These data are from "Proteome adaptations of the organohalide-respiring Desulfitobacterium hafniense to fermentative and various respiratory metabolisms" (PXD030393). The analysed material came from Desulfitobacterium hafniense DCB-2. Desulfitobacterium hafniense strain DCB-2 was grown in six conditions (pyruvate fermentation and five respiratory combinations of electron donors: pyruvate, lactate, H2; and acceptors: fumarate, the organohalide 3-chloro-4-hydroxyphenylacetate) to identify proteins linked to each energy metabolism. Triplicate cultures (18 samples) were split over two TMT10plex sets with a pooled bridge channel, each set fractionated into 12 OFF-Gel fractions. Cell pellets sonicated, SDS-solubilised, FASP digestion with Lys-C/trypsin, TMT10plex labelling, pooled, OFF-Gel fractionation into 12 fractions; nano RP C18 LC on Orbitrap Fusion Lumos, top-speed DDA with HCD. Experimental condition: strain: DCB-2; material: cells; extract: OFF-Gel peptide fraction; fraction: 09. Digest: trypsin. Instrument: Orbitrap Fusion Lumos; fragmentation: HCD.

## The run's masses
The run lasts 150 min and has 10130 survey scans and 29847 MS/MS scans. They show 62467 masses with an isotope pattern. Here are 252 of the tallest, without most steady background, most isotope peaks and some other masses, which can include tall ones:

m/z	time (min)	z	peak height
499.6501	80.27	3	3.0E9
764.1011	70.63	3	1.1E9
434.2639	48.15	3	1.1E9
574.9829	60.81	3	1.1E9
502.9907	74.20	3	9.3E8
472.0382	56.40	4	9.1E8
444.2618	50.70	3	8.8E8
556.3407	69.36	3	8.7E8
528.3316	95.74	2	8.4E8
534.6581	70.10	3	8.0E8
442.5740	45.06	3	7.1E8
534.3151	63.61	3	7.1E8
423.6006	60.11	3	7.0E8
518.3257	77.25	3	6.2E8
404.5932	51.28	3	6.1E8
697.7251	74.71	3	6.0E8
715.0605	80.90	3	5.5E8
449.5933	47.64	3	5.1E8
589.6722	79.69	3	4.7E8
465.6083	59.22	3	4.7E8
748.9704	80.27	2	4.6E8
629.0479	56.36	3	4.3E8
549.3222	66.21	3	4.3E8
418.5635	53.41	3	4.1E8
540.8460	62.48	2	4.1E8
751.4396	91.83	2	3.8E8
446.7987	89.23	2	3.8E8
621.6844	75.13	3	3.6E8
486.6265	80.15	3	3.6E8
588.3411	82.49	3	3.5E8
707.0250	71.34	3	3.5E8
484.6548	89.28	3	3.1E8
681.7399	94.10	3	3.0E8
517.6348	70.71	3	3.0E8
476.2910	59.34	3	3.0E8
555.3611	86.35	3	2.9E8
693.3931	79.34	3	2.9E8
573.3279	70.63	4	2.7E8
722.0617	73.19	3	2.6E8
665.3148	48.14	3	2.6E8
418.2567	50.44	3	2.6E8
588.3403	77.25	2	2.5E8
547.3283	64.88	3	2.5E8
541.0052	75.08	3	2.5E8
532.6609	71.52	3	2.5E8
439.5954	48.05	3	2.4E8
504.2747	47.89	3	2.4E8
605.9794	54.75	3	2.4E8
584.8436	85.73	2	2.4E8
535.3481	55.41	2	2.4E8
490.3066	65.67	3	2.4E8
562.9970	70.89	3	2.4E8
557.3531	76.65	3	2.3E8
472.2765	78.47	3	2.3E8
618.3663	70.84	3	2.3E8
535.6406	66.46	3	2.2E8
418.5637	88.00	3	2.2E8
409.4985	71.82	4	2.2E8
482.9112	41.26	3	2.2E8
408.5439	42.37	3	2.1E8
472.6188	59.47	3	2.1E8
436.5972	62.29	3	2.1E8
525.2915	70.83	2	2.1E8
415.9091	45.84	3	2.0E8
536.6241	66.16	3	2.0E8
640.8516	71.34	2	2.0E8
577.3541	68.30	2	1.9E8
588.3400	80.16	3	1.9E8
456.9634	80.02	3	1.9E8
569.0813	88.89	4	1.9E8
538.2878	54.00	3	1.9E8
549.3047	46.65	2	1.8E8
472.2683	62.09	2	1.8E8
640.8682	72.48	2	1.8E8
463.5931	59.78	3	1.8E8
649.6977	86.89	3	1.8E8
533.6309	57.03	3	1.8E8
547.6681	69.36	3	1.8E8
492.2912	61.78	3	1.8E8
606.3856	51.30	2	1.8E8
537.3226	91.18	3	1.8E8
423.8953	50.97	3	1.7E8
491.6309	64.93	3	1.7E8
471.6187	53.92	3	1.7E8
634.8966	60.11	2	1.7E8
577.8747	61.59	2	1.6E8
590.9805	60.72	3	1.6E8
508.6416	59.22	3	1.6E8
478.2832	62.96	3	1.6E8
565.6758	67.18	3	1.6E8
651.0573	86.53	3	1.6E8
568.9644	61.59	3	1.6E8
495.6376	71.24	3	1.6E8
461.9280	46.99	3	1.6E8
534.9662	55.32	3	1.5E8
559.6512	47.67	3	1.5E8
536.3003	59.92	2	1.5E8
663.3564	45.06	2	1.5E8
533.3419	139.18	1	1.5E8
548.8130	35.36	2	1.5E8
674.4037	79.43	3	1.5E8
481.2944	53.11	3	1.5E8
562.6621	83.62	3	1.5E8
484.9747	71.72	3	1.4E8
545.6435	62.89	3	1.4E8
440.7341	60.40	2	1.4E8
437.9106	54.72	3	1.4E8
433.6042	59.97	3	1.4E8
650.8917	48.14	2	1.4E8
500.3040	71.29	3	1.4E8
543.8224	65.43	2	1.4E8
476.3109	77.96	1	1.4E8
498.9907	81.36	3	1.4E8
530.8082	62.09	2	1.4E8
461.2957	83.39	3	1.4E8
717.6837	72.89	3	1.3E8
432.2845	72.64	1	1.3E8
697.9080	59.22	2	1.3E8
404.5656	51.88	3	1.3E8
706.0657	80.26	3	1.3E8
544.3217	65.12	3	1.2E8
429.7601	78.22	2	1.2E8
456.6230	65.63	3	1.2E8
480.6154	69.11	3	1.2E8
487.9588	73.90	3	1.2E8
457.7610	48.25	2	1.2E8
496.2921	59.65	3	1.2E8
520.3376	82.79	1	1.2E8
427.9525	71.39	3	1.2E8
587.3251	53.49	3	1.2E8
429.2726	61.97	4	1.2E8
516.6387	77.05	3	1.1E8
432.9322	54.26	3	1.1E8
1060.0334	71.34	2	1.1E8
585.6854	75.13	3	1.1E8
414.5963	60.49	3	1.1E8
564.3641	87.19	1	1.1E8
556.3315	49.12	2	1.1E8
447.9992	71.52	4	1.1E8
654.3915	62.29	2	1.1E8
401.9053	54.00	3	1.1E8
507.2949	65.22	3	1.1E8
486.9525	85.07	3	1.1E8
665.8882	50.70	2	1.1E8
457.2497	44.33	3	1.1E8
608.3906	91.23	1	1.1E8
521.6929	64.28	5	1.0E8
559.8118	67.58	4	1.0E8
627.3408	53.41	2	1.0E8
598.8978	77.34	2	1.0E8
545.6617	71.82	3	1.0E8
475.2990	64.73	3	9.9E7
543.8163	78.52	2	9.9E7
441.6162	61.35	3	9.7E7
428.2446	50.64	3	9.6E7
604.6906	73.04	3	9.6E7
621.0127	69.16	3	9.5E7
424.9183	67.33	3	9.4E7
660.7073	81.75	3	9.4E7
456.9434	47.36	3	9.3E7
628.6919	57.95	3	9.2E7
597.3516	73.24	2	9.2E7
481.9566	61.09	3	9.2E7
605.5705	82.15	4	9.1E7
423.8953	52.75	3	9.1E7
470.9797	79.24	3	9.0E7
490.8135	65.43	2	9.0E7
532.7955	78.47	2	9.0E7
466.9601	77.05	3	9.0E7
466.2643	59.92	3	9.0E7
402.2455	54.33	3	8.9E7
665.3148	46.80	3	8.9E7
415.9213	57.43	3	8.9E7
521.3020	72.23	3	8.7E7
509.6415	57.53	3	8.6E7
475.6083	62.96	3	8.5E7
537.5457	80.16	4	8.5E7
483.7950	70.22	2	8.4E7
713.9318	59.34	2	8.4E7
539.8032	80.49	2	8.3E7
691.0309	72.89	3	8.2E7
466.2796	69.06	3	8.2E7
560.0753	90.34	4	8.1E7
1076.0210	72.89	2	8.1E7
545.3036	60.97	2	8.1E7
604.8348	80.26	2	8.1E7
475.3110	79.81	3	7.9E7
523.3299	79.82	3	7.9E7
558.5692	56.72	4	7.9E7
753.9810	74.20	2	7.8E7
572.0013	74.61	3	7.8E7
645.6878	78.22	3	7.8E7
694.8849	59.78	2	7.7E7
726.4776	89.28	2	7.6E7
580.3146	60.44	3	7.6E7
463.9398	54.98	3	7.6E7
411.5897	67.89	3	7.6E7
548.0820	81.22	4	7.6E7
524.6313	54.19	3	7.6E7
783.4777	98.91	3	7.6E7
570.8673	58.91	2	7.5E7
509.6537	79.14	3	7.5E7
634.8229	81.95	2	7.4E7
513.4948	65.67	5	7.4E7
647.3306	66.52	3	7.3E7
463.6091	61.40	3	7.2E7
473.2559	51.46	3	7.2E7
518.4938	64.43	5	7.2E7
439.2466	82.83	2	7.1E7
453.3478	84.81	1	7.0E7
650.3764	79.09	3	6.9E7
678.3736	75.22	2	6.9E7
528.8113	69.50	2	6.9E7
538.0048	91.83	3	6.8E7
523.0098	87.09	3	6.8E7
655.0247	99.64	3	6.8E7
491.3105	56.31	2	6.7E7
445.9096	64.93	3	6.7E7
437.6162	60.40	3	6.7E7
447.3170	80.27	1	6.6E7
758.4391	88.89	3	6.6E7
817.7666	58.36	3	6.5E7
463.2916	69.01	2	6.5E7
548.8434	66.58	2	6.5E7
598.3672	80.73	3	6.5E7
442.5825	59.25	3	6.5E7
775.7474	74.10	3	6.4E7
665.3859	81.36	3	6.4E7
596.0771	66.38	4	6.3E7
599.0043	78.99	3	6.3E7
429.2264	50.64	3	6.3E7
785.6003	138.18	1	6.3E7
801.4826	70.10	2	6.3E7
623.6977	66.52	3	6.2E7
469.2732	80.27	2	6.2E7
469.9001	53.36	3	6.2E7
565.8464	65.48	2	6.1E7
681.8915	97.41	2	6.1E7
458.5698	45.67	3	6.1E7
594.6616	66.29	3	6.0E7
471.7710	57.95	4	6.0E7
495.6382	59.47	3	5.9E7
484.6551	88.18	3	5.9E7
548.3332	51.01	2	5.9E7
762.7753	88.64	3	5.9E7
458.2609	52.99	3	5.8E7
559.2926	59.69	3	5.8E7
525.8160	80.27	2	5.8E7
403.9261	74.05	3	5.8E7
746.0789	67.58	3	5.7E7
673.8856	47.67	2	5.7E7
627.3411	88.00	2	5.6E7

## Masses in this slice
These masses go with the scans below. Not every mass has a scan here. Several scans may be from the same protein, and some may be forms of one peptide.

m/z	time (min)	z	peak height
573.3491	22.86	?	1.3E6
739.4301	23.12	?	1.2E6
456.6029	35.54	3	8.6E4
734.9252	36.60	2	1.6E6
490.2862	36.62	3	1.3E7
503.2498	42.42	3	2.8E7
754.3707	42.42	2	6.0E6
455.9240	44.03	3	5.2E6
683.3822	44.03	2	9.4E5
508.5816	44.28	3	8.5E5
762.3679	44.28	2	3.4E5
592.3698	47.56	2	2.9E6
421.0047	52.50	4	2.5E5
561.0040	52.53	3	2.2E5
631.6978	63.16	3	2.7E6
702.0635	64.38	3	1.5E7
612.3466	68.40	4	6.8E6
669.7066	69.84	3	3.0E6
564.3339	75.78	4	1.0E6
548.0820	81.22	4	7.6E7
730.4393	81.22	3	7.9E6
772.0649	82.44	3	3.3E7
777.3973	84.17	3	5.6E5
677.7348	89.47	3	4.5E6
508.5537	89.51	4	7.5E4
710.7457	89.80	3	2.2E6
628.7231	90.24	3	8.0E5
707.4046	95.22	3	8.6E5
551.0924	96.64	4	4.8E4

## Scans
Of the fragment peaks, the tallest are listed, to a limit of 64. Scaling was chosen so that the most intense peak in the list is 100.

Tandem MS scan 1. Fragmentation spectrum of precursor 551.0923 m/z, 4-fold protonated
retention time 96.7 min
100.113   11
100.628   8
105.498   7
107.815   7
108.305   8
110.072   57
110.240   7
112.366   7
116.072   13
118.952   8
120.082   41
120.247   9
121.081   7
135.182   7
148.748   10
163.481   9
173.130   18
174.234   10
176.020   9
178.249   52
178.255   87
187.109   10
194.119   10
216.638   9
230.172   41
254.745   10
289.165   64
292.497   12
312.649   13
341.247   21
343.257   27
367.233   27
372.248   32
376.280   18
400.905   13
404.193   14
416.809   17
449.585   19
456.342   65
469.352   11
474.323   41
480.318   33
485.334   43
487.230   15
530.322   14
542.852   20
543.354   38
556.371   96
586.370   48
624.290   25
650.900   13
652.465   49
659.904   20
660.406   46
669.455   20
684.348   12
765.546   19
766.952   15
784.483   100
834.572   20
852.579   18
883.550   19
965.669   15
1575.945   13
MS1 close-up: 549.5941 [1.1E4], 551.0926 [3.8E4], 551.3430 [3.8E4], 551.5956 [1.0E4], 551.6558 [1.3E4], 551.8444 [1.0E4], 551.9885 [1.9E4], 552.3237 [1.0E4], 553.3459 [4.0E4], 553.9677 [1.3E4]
Possible peptides:
  [TMT6plex]-AALALDVFSHDVK[TMT6plex]K[TMT6plex] (99%)
Peak annotations: b6 784.483, b4 556.371, imm(H) 110.072, y6^2 586.370, b3 485.334, imm(F) 120.082, intact tag 230.172, y4^2 474.323, b2 372.248, y7^2 659.904, b5 669.455, y5^2 542.852, b7 883.550, y1 376.280, y3^2 416.809, y9^2 766.952, y7-18^2 650.900

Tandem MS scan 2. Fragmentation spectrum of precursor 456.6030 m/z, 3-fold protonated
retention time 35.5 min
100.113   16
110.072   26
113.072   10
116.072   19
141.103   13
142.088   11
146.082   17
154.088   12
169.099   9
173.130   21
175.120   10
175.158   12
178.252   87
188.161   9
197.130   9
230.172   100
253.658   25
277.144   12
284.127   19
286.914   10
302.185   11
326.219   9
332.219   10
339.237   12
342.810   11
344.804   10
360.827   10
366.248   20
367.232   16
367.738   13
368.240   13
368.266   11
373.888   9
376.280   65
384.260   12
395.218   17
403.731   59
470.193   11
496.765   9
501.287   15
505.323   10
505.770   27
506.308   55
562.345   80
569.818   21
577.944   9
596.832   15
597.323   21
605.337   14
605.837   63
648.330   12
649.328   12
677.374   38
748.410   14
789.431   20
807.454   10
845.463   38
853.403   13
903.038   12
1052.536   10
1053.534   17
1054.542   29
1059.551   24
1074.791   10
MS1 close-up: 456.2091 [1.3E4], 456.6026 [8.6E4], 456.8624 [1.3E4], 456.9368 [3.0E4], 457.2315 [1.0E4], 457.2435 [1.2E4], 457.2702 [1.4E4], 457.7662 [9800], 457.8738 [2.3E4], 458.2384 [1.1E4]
Possible peptides:
  [TMT6plex]-HRPADGEK[TMT6plex] (99%)
Peak annotations: intact tag 230.172, y3 562.345, y1 376.280, b5^2 403.731, b2-17 506.308, y6 845.463, y4 677.374, imm(H) 110.072, b2-17^2 253.658, b5-17 789.431, int PAD 284.127, b5-17^2 395.218, b1 367.232, y7^2 501.287, y5 748.410, a1 339.237, int PADGE 470.193, b3-17^2 302.185, y2 505.323, b7^2 496.765

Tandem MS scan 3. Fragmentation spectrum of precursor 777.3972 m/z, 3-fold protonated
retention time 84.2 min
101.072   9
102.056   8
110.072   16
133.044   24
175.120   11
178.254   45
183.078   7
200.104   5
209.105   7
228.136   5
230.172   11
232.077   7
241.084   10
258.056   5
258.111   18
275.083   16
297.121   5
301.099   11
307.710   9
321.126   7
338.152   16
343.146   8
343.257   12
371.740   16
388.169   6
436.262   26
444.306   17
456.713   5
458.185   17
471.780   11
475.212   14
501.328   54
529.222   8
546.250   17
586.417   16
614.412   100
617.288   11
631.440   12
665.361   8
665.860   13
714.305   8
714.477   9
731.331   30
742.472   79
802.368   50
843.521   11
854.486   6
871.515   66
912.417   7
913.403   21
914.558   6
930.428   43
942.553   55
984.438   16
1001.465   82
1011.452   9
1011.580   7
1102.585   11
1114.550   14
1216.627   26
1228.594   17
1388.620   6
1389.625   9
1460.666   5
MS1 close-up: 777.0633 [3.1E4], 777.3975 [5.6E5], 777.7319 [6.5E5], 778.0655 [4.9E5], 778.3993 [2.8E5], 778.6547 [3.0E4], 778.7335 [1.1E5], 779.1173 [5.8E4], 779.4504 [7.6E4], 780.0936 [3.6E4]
Possible peptides:
  [TMT6plex]-LTGLQEAC[Carbamidomethyl]NLAQANAAHM[Dioxidation]R (90%)
Peak annotations: b4 614.412, y9 1001.465, b5 742.472, b6 871.515, b7 942.553, b3 501.328, y7 802.368, y8 930.428, y6 731.331, b9 1216.627, imm(C(cam)) 133.044, y8-17 913.403, int QE 258.111, y11 1228.594, b2 444.306, y4 546.250, y3-17 458.185, a4 586.417, imm(H) 110.072, int C[Carbamidomethyl]N 275.083, y2 338.152, y9-17 984.438, y3 475.212, y10 1114.550, b1 343.257, b8 1102.585, a6 843.521, intact tag 230.172, y5 617.288, y1 175.120, int HM[Dioxidation] 301.099, y12 iso1 1389.625, imm(Q) 101.072, a5 714.477, y4-17 529.222, imm(E) 102.056, y6-17 714.305, int AC[Carbamidomethyl] 232.077, int AH 209.105, y2-17 321.126, a7 914.558, int C[Carbamidomethyl]NL 388.169, y12 1388.620, b6-17 854.486, int NL 228.136, int AQ 200.104

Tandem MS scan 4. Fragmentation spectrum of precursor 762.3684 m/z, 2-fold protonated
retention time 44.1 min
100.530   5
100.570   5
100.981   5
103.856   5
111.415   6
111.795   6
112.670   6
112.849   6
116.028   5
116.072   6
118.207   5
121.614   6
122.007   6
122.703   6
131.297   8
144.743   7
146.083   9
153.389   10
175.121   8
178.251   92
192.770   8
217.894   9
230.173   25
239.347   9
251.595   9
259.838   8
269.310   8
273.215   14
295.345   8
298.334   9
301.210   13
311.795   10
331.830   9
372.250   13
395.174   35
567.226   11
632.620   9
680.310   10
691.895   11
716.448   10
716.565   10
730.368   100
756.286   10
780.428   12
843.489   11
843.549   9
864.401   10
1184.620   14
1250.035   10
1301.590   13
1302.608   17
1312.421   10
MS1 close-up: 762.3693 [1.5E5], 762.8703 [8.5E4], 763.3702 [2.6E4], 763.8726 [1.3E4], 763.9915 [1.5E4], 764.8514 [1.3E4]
Possible peptides:
  [TMT6plex]-AASHTM[Oxidation]IGDM[Dioxidation]GR (80%)
  [TMT6plex]-AASH[Oxidation]TMIGDM[Dioxidation]GR (10%)
Peak annotations for the first candidate: prec-64^2 730.368, y3 395.174, intact tag 230.173, a1 273.215, b1 301.210, b2 372.250, b6-64 780.428, y5 567.226, y6 680.310, y8-64 864.401, y1 175.121

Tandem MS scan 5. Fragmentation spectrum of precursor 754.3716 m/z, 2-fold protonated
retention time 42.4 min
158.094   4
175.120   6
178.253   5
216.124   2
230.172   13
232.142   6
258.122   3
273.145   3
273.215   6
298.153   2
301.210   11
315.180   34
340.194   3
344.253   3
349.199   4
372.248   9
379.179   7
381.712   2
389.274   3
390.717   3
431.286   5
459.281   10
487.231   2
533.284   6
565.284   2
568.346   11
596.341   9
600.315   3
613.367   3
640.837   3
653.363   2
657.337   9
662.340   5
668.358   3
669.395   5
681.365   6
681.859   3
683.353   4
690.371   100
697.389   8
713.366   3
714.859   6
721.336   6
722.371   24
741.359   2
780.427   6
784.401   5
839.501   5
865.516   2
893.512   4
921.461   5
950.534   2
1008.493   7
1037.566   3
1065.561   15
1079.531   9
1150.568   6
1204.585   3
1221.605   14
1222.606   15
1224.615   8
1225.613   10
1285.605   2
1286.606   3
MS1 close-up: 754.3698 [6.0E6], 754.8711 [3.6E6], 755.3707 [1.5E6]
Possible peptides:
  [TMT6plex]-AASHTM[Oxidation]IGDM[Oxidation]GR (99%)
Peak annotations: y3-64 315.180, prec-64^2 722.371, b9-64 1065.561, intact tag 230.172, b1 301.210, a4 568.346, b3 459.281, b4 596.341, b2 372.248, b5 697.389, y3 379.179, a1 273.215, b6-64 780.427, y1 175.120, y2 232.142, a5 669.395, a3 431.286, b7-64 893.512, y1-17 158.094, a2 344.253, y6-64 600.315, b8-64 950.534, y5-64 487.231, b9^2 565.284

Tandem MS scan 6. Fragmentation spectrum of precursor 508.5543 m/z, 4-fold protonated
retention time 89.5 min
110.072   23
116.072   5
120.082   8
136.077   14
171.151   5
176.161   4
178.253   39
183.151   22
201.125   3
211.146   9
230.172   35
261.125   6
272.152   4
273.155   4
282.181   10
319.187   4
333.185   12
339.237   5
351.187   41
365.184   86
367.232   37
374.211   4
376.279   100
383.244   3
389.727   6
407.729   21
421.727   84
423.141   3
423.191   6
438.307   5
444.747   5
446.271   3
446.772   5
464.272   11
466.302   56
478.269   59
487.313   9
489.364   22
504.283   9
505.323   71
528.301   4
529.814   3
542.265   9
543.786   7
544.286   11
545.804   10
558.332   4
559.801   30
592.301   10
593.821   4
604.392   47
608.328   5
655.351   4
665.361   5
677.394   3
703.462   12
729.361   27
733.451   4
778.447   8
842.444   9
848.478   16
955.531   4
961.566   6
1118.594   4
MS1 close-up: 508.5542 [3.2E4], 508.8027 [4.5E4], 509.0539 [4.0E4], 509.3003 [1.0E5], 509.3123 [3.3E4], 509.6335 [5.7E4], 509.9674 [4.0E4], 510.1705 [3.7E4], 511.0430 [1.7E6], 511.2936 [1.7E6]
Possible peptides:
  [TMT6plex]-M[Oxidation]TNHLIYPIVVEK[TMT6plex] (99%)
Peak annotations: y1 376.279, b4^2 365.184, b5^2 421.727, y2 505.323, b6^2 478.269, y3 604.392, intact tag 230.172, b7^2 559.801, b4 729.361, imm(H) 110.072, int PI-28 183.151, imm(Y) 136.077, y4 703.462, b3 592.301, int PI 211.146, y2-18 487.313, b5 842.444, b5-64 778.447, int YP 261.125, b4-64 665.361, b8^2 608.328, b7 1118.594, b6 955.531, int IYP 374.211, b3-64 528.301

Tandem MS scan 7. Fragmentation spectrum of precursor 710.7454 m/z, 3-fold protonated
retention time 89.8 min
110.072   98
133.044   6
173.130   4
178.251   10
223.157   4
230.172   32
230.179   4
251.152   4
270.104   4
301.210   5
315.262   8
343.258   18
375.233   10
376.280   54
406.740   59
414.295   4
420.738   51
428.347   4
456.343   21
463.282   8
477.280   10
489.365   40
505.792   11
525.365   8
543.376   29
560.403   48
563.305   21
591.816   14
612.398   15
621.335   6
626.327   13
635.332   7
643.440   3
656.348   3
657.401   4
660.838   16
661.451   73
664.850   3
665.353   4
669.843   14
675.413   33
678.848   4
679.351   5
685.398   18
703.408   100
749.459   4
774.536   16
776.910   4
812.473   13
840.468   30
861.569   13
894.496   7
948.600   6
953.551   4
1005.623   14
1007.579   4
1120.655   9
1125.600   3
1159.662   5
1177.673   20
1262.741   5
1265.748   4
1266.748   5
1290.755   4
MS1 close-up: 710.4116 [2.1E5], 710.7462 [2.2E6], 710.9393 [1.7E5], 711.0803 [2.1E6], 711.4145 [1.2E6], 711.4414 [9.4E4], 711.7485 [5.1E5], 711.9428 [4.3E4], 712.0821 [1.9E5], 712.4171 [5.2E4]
Possible peptides:
  [TMT6plex]-LISC[Carbamidomethyl]HLGN[Deamidated]GSSITAIK[TMT6plex] (99%)
Peak annotations: b4 703.408, imm(H) 110.072, y4 661.451, y1 376.280, b5^2 420.738, y3 560.403, y2 489.365, a4 675.413, intact tag 230.172, b5 840.468, b3 543.376, b8^2 563.305, b2 456.343, y10 1177.673, b4-18 685.398, b1 343.258, y5 774.536, b11-18^2 669.843, b9^2 591.816, y8 1005.623, a5 812.473, y6 861.569, b10-18^2 626.327, b7^2 505.792, b6^2 477.280, y9 1120.655, a1 315.262, b3-18 525.365, b10^2 635.332, y15^2 894.496, y7 948.600, imm(C(cam)) 133.044, y10-18 1159.662, b11^2 iso1 679.351, b13-18^2 776.910, b6 953.551, y11 1290.755, b11^2 678.848, int HL 251.152, a2 428.347, int HL-28 223.157, y4-18 643.440, b8 1125.600

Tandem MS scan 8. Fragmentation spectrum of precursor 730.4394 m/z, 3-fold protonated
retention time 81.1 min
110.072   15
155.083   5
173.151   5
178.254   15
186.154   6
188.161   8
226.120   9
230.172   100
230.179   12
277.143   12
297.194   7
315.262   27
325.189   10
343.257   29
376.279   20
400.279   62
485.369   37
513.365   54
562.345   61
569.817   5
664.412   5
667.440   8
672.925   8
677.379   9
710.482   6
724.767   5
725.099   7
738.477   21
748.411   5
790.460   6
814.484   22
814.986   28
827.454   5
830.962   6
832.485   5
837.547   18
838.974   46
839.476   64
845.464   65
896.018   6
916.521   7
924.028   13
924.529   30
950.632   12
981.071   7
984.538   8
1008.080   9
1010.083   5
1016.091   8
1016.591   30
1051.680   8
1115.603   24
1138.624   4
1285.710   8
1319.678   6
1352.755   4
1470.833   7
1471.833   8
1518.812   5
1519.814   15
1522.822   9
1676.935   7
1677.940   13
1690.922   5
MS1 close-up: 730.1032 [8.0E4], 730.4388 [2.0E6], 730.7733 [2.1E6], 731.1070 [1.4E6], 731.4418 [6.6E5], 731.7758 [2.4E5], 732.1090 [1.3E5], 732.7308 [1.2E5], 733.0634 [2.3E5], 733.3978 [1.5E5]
Compared with scan 2, this peptide measures about 821.51 Da heavier. Recurring here: scan 2's y1, y3, y4, y5 and y6. Shifted by that mass, divided by the ion's charge: scan 2's b5^2 to 814.484 (b14^2 here).
Possible peptides:
  [TMT6plex]-IGLPGAVLTHRPADGEK[TMT6plex] (99%)
Peak annotations: intact tag 230.172, y6 845.464, y14^2 iso1 839.476, b2 400.279, y3 562.345, b3 513.365, y14^2 838.974, a3 485.369, b1 343.257, b14^2 iso1 814.986, a1 315.262, b14^2 814.484, b6 738.477, y1 376.279, b7 837.547, imm(H) 110.072, y16^2 924.028, y14 iso1 1677.940, b8 950.632, int GLPG 325.189, y4 677.379, int PGA 226.120, b9 1051.680, b5 667.440, b11^2 672.925, y7-17 984.538, y14 1676.935, prec-17^3 iso1 725.099, a6 710.482, b11-17^2 664.412, y6-18 827.454, y8^2 569.817, prec-17^3 724.767, int PG 155.083, y5 748.411, y10 1352.755, y8 1138.624

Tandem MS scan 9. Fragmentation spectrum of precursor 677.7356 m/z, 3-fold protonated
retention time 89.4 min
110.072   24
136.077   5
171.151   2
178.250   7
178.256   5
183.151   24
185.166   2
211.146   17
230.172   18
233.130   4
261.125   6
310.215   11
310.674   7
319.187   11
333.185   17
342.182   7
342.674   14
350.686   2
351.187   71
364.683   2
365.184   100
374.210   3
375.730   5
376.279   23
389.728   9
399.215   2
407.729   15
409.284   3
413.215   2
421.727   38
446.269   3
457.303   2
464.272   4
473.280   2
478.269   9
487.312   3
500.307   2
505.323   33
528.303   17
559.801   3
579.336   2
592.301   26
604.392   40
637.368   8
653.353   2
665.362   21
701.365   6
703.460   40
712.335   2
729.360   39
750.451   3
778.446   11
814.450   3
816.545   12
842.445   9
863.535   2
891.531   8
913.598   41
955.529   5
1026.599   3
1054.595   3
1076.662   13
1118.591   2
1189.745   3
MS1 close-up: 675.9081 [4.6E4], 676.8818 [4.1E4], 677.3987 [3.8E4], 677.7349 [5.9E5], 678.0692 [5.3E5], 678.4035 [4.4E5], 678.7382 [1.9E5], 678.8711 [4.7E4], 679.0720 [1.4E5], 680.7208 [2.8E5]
Same neutral mass as scan 6, at another charge and at about the same time. Recurring here: scan 6's b6, b6^2, b7, b7^2, y1, y2, y3 and y4.
Possible peptides:
  [TMT6plex]-M[Oxidation]TNHLIYPIVVEK[TMT6plex] (99%)
Peak annotations: b4^2 365.184, y6 913.598, y3 604.392, y4 703.460, b4 729.360, b5^2 421.727, y2 505.323, b3 592.301, int PI-28 183.151, imm(H) 110.072, y1 376.279, b4-64 665.362, intact tag 230.172, int PI 211.146, b3-64 528.303, y7 1076.662, y5 816.545, b5-64 778.446, int PIV 310.215, b6^2 478.269, b5 842.445, b6-64 891.531, a4 701.365, int YP 261.125, imm(Y) 136.077, b6 955.529, int YP-28 233.130, a5 814.450, int IYP 374.210, y2-18 487.312, int PIVV 409.284, y8 1189.745, b7^2 559.801, b7-64 1054.595, int YPIV 473.280, b7 1118.591, b5-17^2 413.215, y6^2 457.303, b4-17 712.335

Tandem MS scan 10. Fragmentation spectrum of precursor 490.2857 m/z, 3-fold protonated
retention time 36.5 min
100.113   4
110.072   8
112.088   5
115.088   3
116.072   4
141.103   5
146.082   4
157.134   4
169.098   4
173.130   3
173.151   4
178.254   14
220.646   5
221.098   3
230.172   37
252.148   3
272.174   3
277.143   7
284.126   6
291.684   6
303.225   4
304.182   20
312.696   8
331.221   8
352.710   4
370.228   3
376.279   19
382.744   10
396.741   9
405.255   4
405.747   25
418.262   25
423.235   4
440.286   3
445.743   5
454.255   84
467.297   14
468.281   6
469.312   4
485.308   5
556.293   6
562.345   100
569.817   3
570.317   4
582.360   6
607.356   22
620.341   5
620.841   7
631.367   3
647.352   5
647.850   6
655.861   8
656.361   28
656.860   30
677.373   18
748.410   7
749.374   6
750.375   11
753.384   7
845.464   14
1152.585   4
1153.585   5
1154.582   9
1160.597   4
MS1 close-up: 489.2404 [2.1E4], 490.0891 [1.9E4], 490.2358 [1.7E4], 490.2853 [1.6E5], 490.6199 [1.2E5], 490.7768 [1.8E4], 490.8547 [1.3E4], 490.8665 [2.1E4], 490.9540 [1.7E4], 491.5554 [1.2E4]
Against scan 2, the neutral mass is about 101.05 Da heavier. Recurring here: scan 2's y1, y3, y4, y5 and y6. Moved by the same mass, divided by the ion's charge: scan 2's b1 to 468.281 (b2 here), b5^2 to 454.255 (b6^2 here).
Possible peptides:
  [TMT6plex]-THRPADGEK[TMT6plex] (99%)
Peak annotations: y3 562.345, b6^2 454.255, intact tag 230.172, b3-17 607.356, b3-17^2 304.182, y1 376.279, y4 677.373, y6 845.464, b5^2 396.741, b3^2 312.696, imm(H) 110.072, b1 331.221, y5 748.410, int PAD 284.126, b2 468.281, b6-17^2 445.743, int PA-28 141.103, imm(R-17) 112.088, int PA 169.098, y8^2 iso1 570.317, y6^2 423.235, b4-17^2 352.710, a1 303.225, y8^2 569.817, a2 440.286

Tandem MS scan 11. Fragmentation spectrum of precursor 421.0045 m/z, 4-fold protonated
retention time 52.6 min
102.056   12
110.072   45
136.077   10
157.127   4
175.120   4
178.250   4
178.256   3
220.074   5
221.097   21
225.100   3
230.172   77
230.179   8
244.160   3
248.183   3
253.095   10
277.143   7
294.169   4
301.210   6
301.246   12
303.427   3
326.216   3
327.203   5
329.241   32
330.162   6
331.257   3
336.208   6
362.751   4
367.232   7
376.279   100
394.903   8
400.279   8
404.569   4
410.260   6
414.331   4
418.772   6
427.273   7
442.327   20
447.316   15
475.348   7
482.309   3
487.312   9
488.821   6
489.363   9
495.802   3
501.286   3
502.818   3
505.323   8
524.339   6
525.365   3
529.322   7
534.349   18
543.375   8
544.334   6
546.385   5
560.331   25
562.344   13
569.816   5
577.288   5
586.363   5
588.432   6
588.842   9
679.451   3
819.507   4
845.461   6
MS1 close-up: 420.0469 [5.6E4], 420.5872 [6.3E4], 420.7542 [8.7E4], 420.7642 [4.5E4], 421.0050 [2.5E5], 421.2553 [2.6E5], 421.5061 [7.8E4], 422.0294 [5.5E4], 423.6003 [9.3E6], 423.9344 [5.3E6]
Against scan 10, the neutral mass is about 212.15 Da heavier. Recurring here: that scan's y1, y3, y6 and y8^2. Moved by the same mass, divided by the ion's charge: that scan's b1 to 543.375 (b3 here), b3^2 to 418.772 (b5^2 here), b5^2 to 502.818 (b7^2 here), b6^2 to 560.331 (b8^2 here).
Possible peptides:
  [TMT6plex]-VLTHRPADGEK[TMT6plex] (99%)
Peak annotations: y1 376.279, intact tag 230.172, imm(H) 110.072, b1 329.241, b8^2 560.331, b2 442.327, y3 562.344, a1 301.246, imm(E) 102.056, y2-18 487.312, b9^2 588.842, b3 543.375, y2 505.323, y3-18 544.334, y6 845.461, b5^2 418.772, b5-17^2 410.260, y8^2 569.816, int HR 294.169, a2 414.331, b5-17 819.507, b3-18 525.365, y7^2 501.286, b7^2 502.818, y2-18^2 244.160

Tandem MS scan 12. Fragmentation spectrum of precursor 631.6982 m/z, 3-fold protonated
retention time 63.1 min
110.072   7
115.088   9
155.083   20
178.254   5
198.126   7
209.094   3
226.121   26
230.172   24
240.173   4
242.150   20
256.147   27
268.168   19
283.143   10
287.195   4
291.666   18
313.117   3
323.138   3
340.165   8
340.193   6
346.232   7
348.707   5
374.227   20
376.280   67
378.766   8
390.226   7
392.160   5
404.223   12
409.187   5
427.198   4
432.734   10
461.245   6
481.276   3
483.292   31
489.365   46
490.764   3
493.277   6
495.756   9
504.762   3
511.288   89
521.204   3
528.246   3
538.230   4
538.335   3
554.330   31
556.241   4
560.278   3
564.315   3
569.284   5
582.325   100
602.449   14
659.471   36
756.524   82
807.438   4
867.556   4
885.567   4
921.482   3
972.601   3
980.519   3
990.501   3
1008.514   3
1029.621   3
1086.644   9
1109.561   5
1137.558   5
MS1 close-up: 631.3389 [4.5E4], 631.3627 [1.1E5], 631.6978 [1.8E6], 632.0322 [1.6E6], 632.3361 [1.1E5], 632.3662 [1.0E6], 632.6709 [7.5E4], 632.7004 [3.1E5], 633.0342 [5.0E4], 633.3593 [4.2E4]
Possible peptides:
  [TMT6plex]-GSHAPQGGSEPGLIK[TMT6plex] (99%)
Peak annotations: b4 582.325, b3 511.288, y5 756.524, y1 376.280, y2 489.365, y4 659.471, a3 483.292, a4 554.330, b3^2 256.147, int PQ 226.121, intact tag 230.172, b2 374.227, int PG 155.083, int PGL 268.168, b4^2 291.666, y3 602.449, b6^2 404.223, int PQG 283.143, b7^2 432.734, b9-18^2 495.756, y9 1086.644, y5^2 378.766, int PQGG 340.165, imm(H) 110.072, a2 346.232, int PQ-28 198.126, b8^2 461.245, b5^2 340.193, b3-18 493.277, b10 1137.558, a10 1109.561, b10^2 569.284, b1 287.195, b6 807.438, y6-18 867.556, int PQGGSE 556.241, y6 885.567, int PQGGS 427.198, y7 972.601, b8 921.482, b10-18^2 560.278, y8 1029.621, b9 1008.514, b9-18 990.501, b9^2 504.762, a9 980.519, b4-18 564.315

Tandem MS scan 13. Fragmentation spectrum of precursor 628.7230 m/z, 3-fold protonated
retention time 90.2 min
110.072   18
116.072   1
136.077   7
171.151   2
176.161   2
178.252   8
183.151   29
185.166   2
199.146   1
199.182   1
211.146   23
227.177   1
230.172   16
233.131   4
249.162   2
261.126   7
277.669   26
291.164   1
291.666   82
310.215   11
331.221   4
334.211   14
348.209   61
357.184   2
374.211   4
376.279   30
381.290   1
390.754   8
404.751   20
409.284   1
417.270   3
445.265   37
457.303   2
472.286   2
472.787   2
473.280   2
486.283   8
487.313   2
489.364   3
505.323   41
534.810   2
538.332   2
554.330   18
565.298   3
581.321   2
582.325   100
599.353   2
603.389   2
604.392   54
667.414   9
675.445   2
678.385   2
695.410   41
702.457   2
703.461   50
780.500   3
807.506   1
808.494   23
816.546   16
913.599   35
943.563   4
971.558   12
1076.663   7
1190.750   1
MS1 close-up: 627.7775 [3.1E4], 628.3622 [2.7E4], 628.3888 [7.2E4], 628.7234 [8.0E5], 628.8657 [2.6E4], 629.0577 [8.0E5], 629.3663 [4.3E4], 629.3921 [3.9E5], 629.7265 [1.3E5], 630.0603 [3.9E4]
Compared with scan 9, this peptide measures about 147.04 Da lighter. Shared peaks include that scan's y1, y2, y3, y4, y5, y6, y6^2 and y7. Shifted by that mass, divided by the ion's charge: that scan's b3 to 445.265 (b2 here), b4 to 582.325 (b3 here), b4^2 to 291.666 (b3^2 here), b5 to 695.410 (b4 here), b5^2 to 348.209 (b4^2 here).
Possible peptides:
  [TMT6plex]-TNHLIYPIVVEK[TMT6plex] (99%)
Peak annotations: b3 582.325, b3^2 291.666, b4^2 348.209, y3 604.392, y4 703.461, y2 505.323, b4 695.410, b2 445.265, y6 913.599, y1 376.279, int PI-28 183.151, b5 808.494, int PI 211.146, b5^2 404.751, imm(H) 110.072, a3 554.330, intact tag 230.172, y5 816.546, b6 971.558, int PIV 310.215, a4 667.414, b6^2 486.283, imm(Y) 136.077, y7 1076.663, int YP 261.126, a6 943.563, int YP-28 233.131, int IYP 374.211, b1 331.221, a5 780.500, b3-17 565.298, a2 417.270, int VV-28 171.151, int YPIV 473.280, y2-18 487.313, y6^2 457.303, b7^2 534.810, int PIVVE 538.332, b4-17 678.385, int PIVV 409.284, int LI-28 199.182, int LI 227.177, int VV 199.146

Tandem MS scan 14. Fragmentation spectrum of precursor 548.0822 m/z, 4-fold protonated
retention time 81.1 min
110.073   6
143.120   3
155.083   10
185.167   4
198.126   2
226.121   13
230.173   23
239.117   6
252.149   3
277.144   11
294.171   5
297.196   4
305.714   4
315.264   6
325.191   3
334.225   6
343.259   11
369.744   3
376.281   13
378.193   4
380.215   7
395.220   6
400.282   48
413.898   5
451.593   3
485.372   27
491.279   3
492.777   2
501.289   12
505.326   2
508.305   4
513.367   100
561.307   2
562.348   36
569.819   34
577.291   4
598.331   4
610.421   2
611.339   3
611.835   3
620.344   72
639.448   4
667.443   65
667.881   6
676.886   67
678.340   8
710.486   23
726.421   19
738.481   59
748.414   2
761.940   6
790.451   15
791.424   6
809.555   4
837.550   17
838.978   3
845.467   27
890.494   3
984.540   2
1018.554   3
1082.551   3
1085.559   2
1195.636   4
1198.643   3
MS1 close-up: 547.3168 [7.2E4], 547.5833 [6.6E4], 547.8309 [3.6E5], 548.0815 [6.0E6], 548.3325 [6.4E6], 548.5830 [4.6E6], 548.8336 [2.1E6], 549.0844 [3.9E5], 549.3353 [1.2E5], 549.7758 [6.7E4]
The same neutral mass as scan 8, in a different charge state and at about the same time. The peaks in common include scan 8's b6, b7, y1, y3, y5, y6, y8^2 and y14^2.
Possible peptides:
  [TMT6plex]-IGLPGAVLTHRPADGEK[TMT6plex] (99%)
Peak annotations: b3 513.367, y9^2 620.344, y10^2 676.886, b5 667.443, b6 738.481, b2 400.282, y3 562.348, y8^2 569.819, y6 845.467, a3 485.372, intact tag 230.173, a6 710.486, y11^2 726.421, b7 837.550, y13^2 790.451, y1 376.281, int PGA 226.121, y7^2 501.289, b1 343.259, int PG 155.083, y8^3 380.215, y10-18^2 667.881, int TH 239.117, imm(H) 110.073, a1 315.264, y12^2 761.940, int THR 395.220, y9^3 413.898, int HR 294.171, int LTHR 508.305, a7 809.555, a5 639.448, y14^2 838.978, int GLPG 325.191, y9-17^2 611.835, y9-18^2 611.339, y10^3 451.593, b4 610.421, y8-17^2 561.307, y5 748.414, y7-17^2 492.777, y7-17 984.540, y2 505.326

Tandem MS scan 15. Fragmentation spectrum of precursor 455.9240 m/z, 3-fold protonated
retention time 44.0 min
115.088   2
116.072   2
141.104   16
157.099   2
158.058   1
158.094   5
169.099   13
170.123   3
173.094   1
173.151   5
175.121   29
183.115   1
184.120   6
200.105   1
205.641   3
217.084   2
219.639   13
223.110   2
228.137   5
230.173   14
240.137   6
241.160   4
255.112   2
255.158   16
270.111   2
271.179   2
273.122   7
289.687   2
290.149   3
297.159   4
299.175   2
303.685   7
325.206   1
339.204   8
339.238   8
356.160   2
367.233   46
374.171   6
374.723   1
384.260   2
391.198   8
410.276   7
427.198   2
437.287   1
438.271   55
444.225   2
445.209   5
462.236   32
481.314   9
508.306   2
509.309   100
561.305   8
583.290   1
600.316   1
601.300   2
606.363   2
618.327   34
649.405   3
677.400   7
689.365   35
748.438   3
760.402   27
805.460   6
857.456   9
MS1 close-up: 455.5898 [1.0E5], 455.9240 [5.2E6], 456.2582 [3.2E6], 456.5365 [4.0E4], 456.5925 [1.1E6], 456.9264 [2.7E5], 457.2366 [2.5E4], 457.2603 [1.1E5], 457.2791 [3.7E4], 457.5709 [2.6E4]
Possible peptides:
  [TMT6plex]-GRSFAGTGEVR (99%)
Peak annotations: y7 689.365, y6 618.327, y9^2 462.236, y1 175.121, intact tag 230.173, y5 561.305, b4^2 339.204, b4 677.400, b6 805.460, y1-17 158.094, a4 649.405, b5 748.438, y6-17 601.300, b5^2 374.723, y6-18 600.316

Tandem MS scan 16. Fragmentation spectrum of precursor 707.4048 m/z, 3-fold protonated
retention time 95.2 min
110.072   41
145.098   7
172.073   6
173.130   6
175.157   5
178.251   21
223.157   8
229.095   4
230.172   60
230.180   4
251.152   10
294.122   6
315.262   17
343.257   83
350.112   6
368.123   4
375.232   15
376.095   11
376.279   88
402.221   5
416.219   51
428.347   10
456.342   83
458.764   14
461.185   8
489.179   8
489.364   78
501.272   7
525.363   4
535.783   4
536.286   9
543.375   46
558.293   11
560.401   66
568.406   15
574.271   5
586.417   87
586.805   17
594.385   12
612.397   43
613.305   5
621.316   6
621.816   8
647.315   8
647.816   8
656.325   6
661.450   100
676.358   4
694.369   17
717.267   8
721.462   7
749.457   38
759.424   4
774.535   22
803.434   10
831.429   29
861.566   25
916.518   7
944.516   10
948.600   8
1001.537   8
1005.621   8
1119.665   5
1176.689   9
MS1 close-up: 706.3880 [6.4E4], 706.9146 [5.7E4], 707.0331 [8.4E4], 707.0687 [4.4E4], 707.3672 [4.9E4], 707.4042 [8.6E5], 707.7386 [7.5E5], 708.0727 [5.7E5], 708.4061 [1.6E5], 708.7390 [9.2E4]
Compared with scan 7, this peptide measures about 10.02 Da lighter. Recurring here: that scan's y1, y2, y3, y4, y5, y6, y7 and y8. Moved by the same mass, divided by the ion's charge: scan 7's b8^2 to 558.293, b9^2 to 586.805.
Possible peptides:
  [TMT6plex]-LISC[Trioxidation]HLGNGSSITAIK[TMT6plex] (90%)
Peak annotations: y4 661.450, y1 376.279, b1 343.257, b2 456.342, y2 489.364, y3 560.401, intact tag 230.172, b5^2 416.219, b3 543.375, imm(H) 110.072, b5 831.429, y6 861.566, y5 774.535, b9^2 586.805, b4 694.369, a1 315.262, int SC[Trioxidation]H 376.095, b8^2 558.293, b6 944.516, a2 428.347, a5 803.434, int HL 251.152, y10 1176.689, y8 1005.621, int HL-28 223.157, int ISC[Trioxidation]H 489.179, b10-18^2 iso1 621.816, b7 1001.537, y7 948.600, a6 916.518, b7^2 501.272, b10-18^2 621.316, int GN 172.073, y9 1119.665, b4-18 676.358, b3-18 525.363, int GNG 229.095

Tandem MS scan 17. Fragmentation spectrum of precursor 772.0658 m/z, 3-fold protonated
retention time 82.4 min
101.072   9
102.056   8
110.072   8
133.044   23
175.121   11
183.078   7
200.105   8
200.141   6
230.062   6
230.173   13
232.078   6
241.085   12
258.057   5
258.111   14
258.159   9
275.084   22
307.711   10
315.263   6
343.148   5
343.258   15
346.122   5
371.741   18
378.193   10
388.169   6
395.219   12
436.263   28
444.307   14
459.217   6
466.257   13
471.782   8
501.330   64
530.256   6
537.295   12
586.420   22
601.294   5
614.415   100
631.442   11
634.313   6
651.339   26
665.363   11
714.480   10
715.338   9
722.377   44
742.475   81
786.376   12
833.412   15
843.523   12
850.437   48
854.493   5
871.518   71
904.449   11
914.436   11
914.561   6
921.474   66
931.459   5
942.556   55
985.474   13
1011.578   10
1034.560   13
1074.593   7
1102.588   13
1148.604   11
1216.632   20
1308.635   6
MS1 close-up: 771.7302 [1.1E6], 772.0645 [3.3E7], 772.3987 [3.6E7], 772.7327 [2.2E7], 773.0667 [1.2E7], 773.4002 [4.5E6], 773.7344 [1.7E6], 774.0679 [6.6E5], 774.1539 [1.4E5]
Relative to scan 3, this peptide measures about 15.99 Da lighter. The peaks in common include scan 3's b3, b4, b5, b6, b7, b8, b9 and y1. Moved by the same mass: scan 3's y3 to 459.217, y4 to 530.256, y5 to 601.294, y6 to 715.338, y7 to 786.376.
Possible peptides:
  [TMT6plex]-LTGLQEAC[Carbamidomethyl]NLAQANAAHM[Oxidation]R (99%)
Peak annotations: b4 614.415, b5 742.475, b6 871.518, y9-64 921.474, b3 501.330, b7 942.556, y8-64 850.437, y7-64 722.377, y6-64 651.339, imm(C(cam)) 133.044, a4 586.420, int C[Carbamidomethyl]N 275.084, b9 1216.632, b1 343.258, b2 444.307, int QE 258.111, b8 1102.588, y4-64 466.257, y9 985.474, y10-64 1034.560, intact tag 230.173, y7 786.376, y5-64 537.295, a6 843.523, y3-64 395.219, y8 914.436, y1 175.121, y11-64 1148.604, a5 714.480, imm(Q) 101.072, y2-64 258.159, y6 715.338, imm(H) 110.072, imm(E) 102.056, int AQ 200.105, a8 1074.593, a1 315.263, y12-64 1308.635, y4 530.256, int AC[Carbamidomethyl] 232.078, int C[Carbamidomethyl]NL 388.169, y3 459.217, a7 914.561, y5 601.294, int AC[Carbamidomethyl]N 346.122, b6-17 854.493

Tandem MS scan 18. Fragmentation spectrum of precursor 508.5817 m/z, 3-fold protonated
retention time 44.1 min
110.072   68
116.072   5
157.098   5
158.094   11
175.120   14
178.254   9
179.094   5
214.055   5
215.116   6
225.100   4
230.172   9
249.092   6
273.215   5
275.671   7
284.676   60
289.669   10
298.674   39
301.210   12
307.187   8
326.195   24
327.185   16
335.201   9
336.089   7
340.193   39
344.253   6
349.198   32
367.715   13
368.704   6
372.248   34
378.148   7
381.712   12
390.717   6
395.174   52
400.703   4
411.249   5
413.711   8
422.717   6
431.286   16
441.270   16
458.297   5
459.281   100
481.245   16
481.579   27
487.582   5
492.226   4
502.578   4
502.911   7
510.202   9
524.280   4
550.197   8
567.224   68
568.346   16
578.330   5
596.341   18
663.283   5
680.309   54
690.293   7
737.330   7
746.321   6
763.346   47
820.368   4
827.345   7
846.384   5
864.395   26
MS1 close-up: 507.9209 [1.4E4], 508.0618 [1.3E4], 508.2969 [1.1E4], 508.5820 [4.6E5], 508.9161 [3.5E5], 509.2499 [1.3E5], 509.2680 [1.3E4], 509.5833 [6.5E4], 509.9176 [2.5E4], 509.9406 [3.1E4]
Compared with scan 5, this peptide measures about 15.99 Da heavier. Shared peaks include that scan's b1, b2, b3, b4 and y1. Moved by the same mass: scan 5's y3 to 395.174.
Possible peptides:
  [TMT6plex]-AASHTM[Oxidation]IGDM[Dioxidation]GR (90%)
Peak annotations: b3 459.281, y5 567.224, imm(H) 110.072, y6 680.309, y3 395.174, y7-64 763.346, b5-18^2 340.193, b4^2 298.674, b2 372.248, b5^2 349.198, y8-64 864.395, b4 596.341, b3-18 441.270, a3 431.286, a4 568.346, y1 175.120, b1 301.210, y1-17 158.094, b4-18^2 289.669, intact tag 230.172, y4 510.202, y5-17 550.197, b6-18^2 413.711, int GDM[Dioxidation] 336.089, y3-17 378.148, y7 827.345, b6^2 422.717, a2 344.253, int TM[Oxidation] 249.092, y2-17 215.116, a1 273.215, y6-17 663.283, b4-18 578.330, prec-18^3 502.578, int SH 225.100

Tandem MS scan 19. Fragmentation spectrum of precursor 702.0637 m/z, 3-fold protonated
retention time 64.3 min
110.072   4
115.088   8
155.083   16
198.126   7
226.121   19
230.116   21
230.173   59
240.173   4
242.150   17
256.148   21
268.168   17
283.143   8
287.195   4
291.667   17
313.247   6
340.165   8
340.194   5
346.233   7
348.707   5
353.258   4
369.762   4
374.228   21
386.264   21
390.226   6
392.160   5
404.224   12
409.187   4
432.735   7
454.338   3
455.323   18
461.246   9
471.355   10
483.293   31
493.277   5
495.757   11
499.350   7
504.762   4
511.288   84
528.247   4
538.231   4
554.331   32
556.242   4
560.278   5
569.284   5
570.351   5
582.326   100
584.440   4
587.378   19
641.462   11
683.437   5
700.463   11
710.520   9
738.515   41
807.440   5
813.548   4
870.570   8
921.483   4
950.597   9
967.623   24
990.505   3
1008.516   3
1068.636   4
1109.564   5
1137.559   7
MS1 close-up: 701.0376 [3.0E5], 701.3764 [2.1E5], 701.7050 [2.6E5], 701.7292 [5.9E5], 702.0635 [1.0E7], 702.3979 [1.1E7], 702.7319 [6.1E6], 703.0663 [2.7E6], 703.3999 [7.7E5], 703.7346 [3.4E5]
Compared with scan 12, the neutral mass is about 211.10 Da heavier. Recurring here: scan 12's b6^2, b7^2, b8, b8^2, b9, b9^2, b10 and b10^2. Moved by the same mass: scan 12's y1 to 587.378 (y3 here), y2 to 700.463 (y4 here), y3 to 813.548 (y5 here), y4 to 870.570 (y6 here), y5 to 967.623 (y7 here).
Possible peptides:
  [TMT6plex]-GSHAPQGGSEPGLIK[TMT6plex]PN (99%)
Peak annotations: b4 582.326, b3 511.288, intact tag 230.173, int PGLIK[TMT6plex] 738.515, a4 554.331, a3 483.293, y7 967.623, b3^2 256.148, y2 230.116, b2 374.228, int PQ 226.121, y3 587.378, int K[TMT6plex]P 455.323, b4^2 291.667, int PGL 268.168, int PG 155.083, b6^2 404.224, int GLIK[TMT6plex] 641.462, b9-18^2 495.757, y4 700.463, int IK[TMT6plex] 471.355, b8^2 461.246, y7-17 950.597, int PQG 283.143, y6 870.570, int PQGG 340.165, b7^2 432.735, b10 1137.559, int PQ-28 198.126, a2 346.233, a10 1109.564, b6 807.440, b3-18 493.277, b5^2 340.194, b10^2 569.284, y3-17 570.351, y4-17 683.437, b10-18^2 560.278, b1 287.195, int LIK[TMT6plex] 584.440, b8 921.483, b9^2 504.762, imm(H) 110.072, y5 813.548, int PQGGSE 556.242, b9 1008.516, b9-18 990.505

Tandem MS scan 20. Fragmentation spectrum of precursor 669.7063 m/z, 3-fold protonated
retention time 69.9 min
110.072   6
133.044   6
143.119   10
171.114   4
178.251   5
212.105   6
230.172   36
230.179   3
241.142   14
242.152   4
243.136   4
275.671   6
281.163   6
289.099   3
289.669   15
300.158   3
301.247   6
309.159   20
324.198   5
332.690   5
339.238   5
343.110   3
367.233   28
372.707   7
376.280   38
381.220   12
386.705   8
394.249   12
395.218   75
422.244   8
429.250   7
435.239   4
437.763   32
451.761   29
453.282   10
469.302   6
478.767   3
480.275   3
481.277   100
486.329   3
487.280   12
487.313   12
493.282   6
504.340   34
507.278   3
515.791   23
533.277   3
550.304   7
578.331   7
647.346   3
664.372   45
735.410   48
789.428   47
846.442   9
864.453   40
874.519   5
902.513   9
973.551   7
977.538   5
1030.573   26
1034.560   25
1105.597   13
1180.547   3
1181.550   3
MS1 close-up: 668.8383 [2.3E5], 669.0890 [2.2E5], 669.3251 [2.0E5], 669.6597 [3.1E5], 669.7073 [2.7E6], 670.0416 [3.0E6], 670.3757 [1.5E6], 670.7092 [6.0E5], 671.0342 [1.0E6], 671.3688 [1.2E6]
Possible peptides:
  [TMT6plex]-HNPPNIAGIEAC[Carbamidomethyl]QK[TMT6plex] (99%)
Peak annotations: b2 481.277, b5^2 395.218, y4 735.410, b5 789.428, y3 664.372, y5 864.453, y1 376.280, intact tag 230.172, y2 504.340, b6^2 451.761, b1 367.233, b8 1030.573, y7 1034.560, b8^2 515.791, int NPP 309.159, b3^2 289.669, b2^2 241.142, y8 1105.597, y2-17 487.313, b7^2 487.280, int GI-28 143.119, a2 453.282, y5-18 846.442, b6 902.513, int PPNI 422.244, b5-17^2 386.705, b3 578.331, int PPNIAG 550.304, b7 973.551, imm(H) 110.072, int NP 212.105, int PPNIA 493.282, imm(C(cam)) 133.044, a6 874.519, y6 977.538, y3^2 332.690, a1 339.238, int GI 171.114, int IAG 242.152, int IE 243.136, b8-17^2 507.278, b7-17^2 478.767, y3-17 647.346, int C[Carbamidomethyl]Q 289.099, y2-18 486.329, int GIE 300.158

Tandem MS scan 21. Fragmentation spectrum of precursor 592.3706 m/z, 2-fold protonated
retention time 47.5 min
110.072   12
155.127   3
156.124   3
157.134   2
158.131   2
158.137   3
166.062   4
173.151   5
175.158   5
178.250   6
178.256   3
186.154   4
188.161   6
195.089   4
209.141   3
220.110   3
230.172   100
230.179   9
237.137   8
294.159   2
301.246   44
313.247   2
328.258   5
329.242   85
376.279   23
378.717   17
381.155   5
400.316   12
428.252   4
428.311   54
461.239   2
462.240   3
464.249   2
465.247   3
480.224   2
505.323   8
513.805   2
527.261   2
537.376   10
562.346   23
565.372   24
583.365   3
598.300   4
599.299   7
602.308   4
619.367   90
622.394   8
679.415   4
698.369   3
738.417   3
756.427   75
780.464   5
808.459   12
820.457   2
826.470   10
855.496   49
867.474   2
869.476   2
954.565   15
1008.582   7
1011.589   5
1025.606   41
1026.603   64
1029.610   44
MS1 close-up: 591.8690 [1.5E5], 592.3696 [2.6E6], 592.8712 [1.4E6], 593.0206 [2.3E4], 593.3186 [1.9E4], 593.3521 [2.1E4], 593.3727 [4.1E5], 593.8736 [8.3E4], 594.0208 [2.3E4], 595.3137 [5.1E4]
Possible peptides:
  [TMT6plex]-VVHGGEK[TMT6plex] (99%)
Peak annotations: intact tag 230.172, y4 619.367, b1 329.242, y5 756.427, b2 428.311, y6 855.496, a1 301.246, b3 565.372, y1 376.279, y3 562.346, y5^2 378.717, b6 808.459, imm(H) 110.072, a2 400.316, a3 537.376, b4 622.394, y2 505.323, int VH 237.137, a6 780.464, int HGGE 381.155, b5 679.415, y6^2 428.252, int HG 195.089, prec-18^2 583.365, y5-18 738.417, int VH-28 209.141, int VHG 294.159

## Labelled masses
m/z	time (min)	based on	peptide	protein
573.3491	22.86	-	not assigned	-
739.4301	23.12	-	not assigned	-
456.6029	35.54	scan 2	[TMT6plex]-HRPADGEK[TMT6plex]	ackA
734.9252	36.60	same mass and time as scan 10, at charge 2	[TMT6plex]-THRPADGEK[TMT6plex]	ackA
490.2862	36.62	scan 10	[TMT6plex]-THRPADGEK[TMT6plex]	ackA
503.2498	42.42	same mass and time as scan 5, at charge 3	[TMT6plex]-AASHTM[Oxidation]IGDM[Oxidation]GR	YdjI (B8G040)
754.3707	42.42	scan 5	[TMT6plex]-AASHTM[Oxidation]IGDM[Oxidation]GR	YdjI (B8G040)
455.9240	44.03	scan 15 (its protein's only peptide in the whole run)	[TMT6plex]-GRSFAGTGEVR	RNA polymerase, sigma 54 subunit, RpoN (B8FXW3) (rests on one peptide)
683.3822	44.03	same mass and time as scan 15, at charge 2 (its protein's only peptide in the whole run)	[TMT6plex]-GRSFAGTGEVR	RNA polymerase, sigma 54 subunit, RpoN (B8FXW3) (rests on one peptide)
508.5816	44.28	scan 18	[TMT6plex]-AASHTM[Oxidation]IGDM[Dioxidation]GR	YdjI (B8G040)
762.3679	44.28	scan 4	[TMT6plex]-AASHTM[Oxidation]IGDM[Dioxidation]GR (site uncertain)	YdjI (B8G040)
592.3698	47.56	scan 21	[TMT6plex]-VVHGGEK[TMT6plex]	ackA
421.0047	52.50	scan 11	[TMT6plex]-VLTHRPADGEK[TMT6plex]	ackA
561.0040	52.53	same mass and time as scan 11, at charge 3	[TMT6plex]-VLTHRPADGEK[TMT6plex]	ackA
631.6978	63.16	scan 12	[TMT6plex]-GSHAPQGGSEPGLIK[TMT6plex]	YdjI (B8G040)
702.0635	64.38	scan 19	[TMT6plex]-GSHAPQGGSEPGLIK[TMT6plex]PN	YdjI (B8G040)
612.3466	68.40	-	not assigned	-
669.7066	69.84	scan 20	[TMT6plex]-HNPPNIAGIEAC[Carbamidomethyl]QK[TMT6plex]	ackA
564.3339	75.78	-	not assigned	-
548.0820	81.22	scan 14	[TMT6plex]-IGLPGAVLTHRPADGEK[TMT6plex]	ackA
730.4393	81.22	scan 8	[TMT6plex]-IGLPGAVLTHRPADGEK[TMT6plex]	ackA
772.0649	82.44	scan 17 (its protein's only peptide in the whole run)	[TMT6plex]-LTGLQEAC[Carbamidomethyl]NLAQANAAHM[Oxidation]R	Phage shock protein A, PspA (B8G037) (rests on one peptide)
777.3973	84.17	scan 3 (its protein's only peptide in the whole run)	[TMT6plex]-LTGLQEAC[Carbamidomethyl]NLAQANAAHM[Dioxidation]R	Phage shock protein A, PspA (B8G037) (rests on one peptide)
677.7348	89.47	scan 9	[TMT6plex]-M[Oxidation]TNHLIYPIVVEK[TMT6plex]	Uncharacterized protein (B8FRQ3)
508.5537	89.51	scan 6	[TMT6plex]-M[Oxidation]TNHLIYPIVVEK[TMT6plex]	Uncharacterized protein (B8FRQ3)
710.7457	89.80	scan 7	[TMT6plex]-LISC[Carbamidomethyl]HLGN[Deamidated]GSSITAIK[TMT6plex]	ackA
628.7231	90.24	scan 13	[TMT6plex]-TNHLIYPIVVEK[TMT6plex]	Uncharacterized protein (B8FRQ3)
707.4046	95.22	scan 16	[TMT6plex]-LISC[Trioxidation]HLGNGSSITAIK[TMT6plex]	ackA
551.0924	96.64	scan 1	[TMT6plex]-AALALDVFSHDVK[TMT6plex]K[TMT6plex]	ackA

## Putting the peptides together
- Scans 1, 2, 7, 8, 10, 11, 14, 16, 20 and 21: 8 peptides of Acetate kinase (ackA, B8FRT2). These scans cover residues 34-50, 92-98, 123-136, 204-219 and 298-311 of its 399 residues.
- Scans 4, 5, 12, 18 and 19: 3 peptides of YdjI (Dhaf_3078, B8G040). These scans cover residues 227-238 and 291-307 of its 330 residues.
- Scans 6, 9 and 13: 2 peptides of Uncharacterized protein (Dhaf_3797, B8FRQ3). These scans cover residues 1-13 of its 140 residues.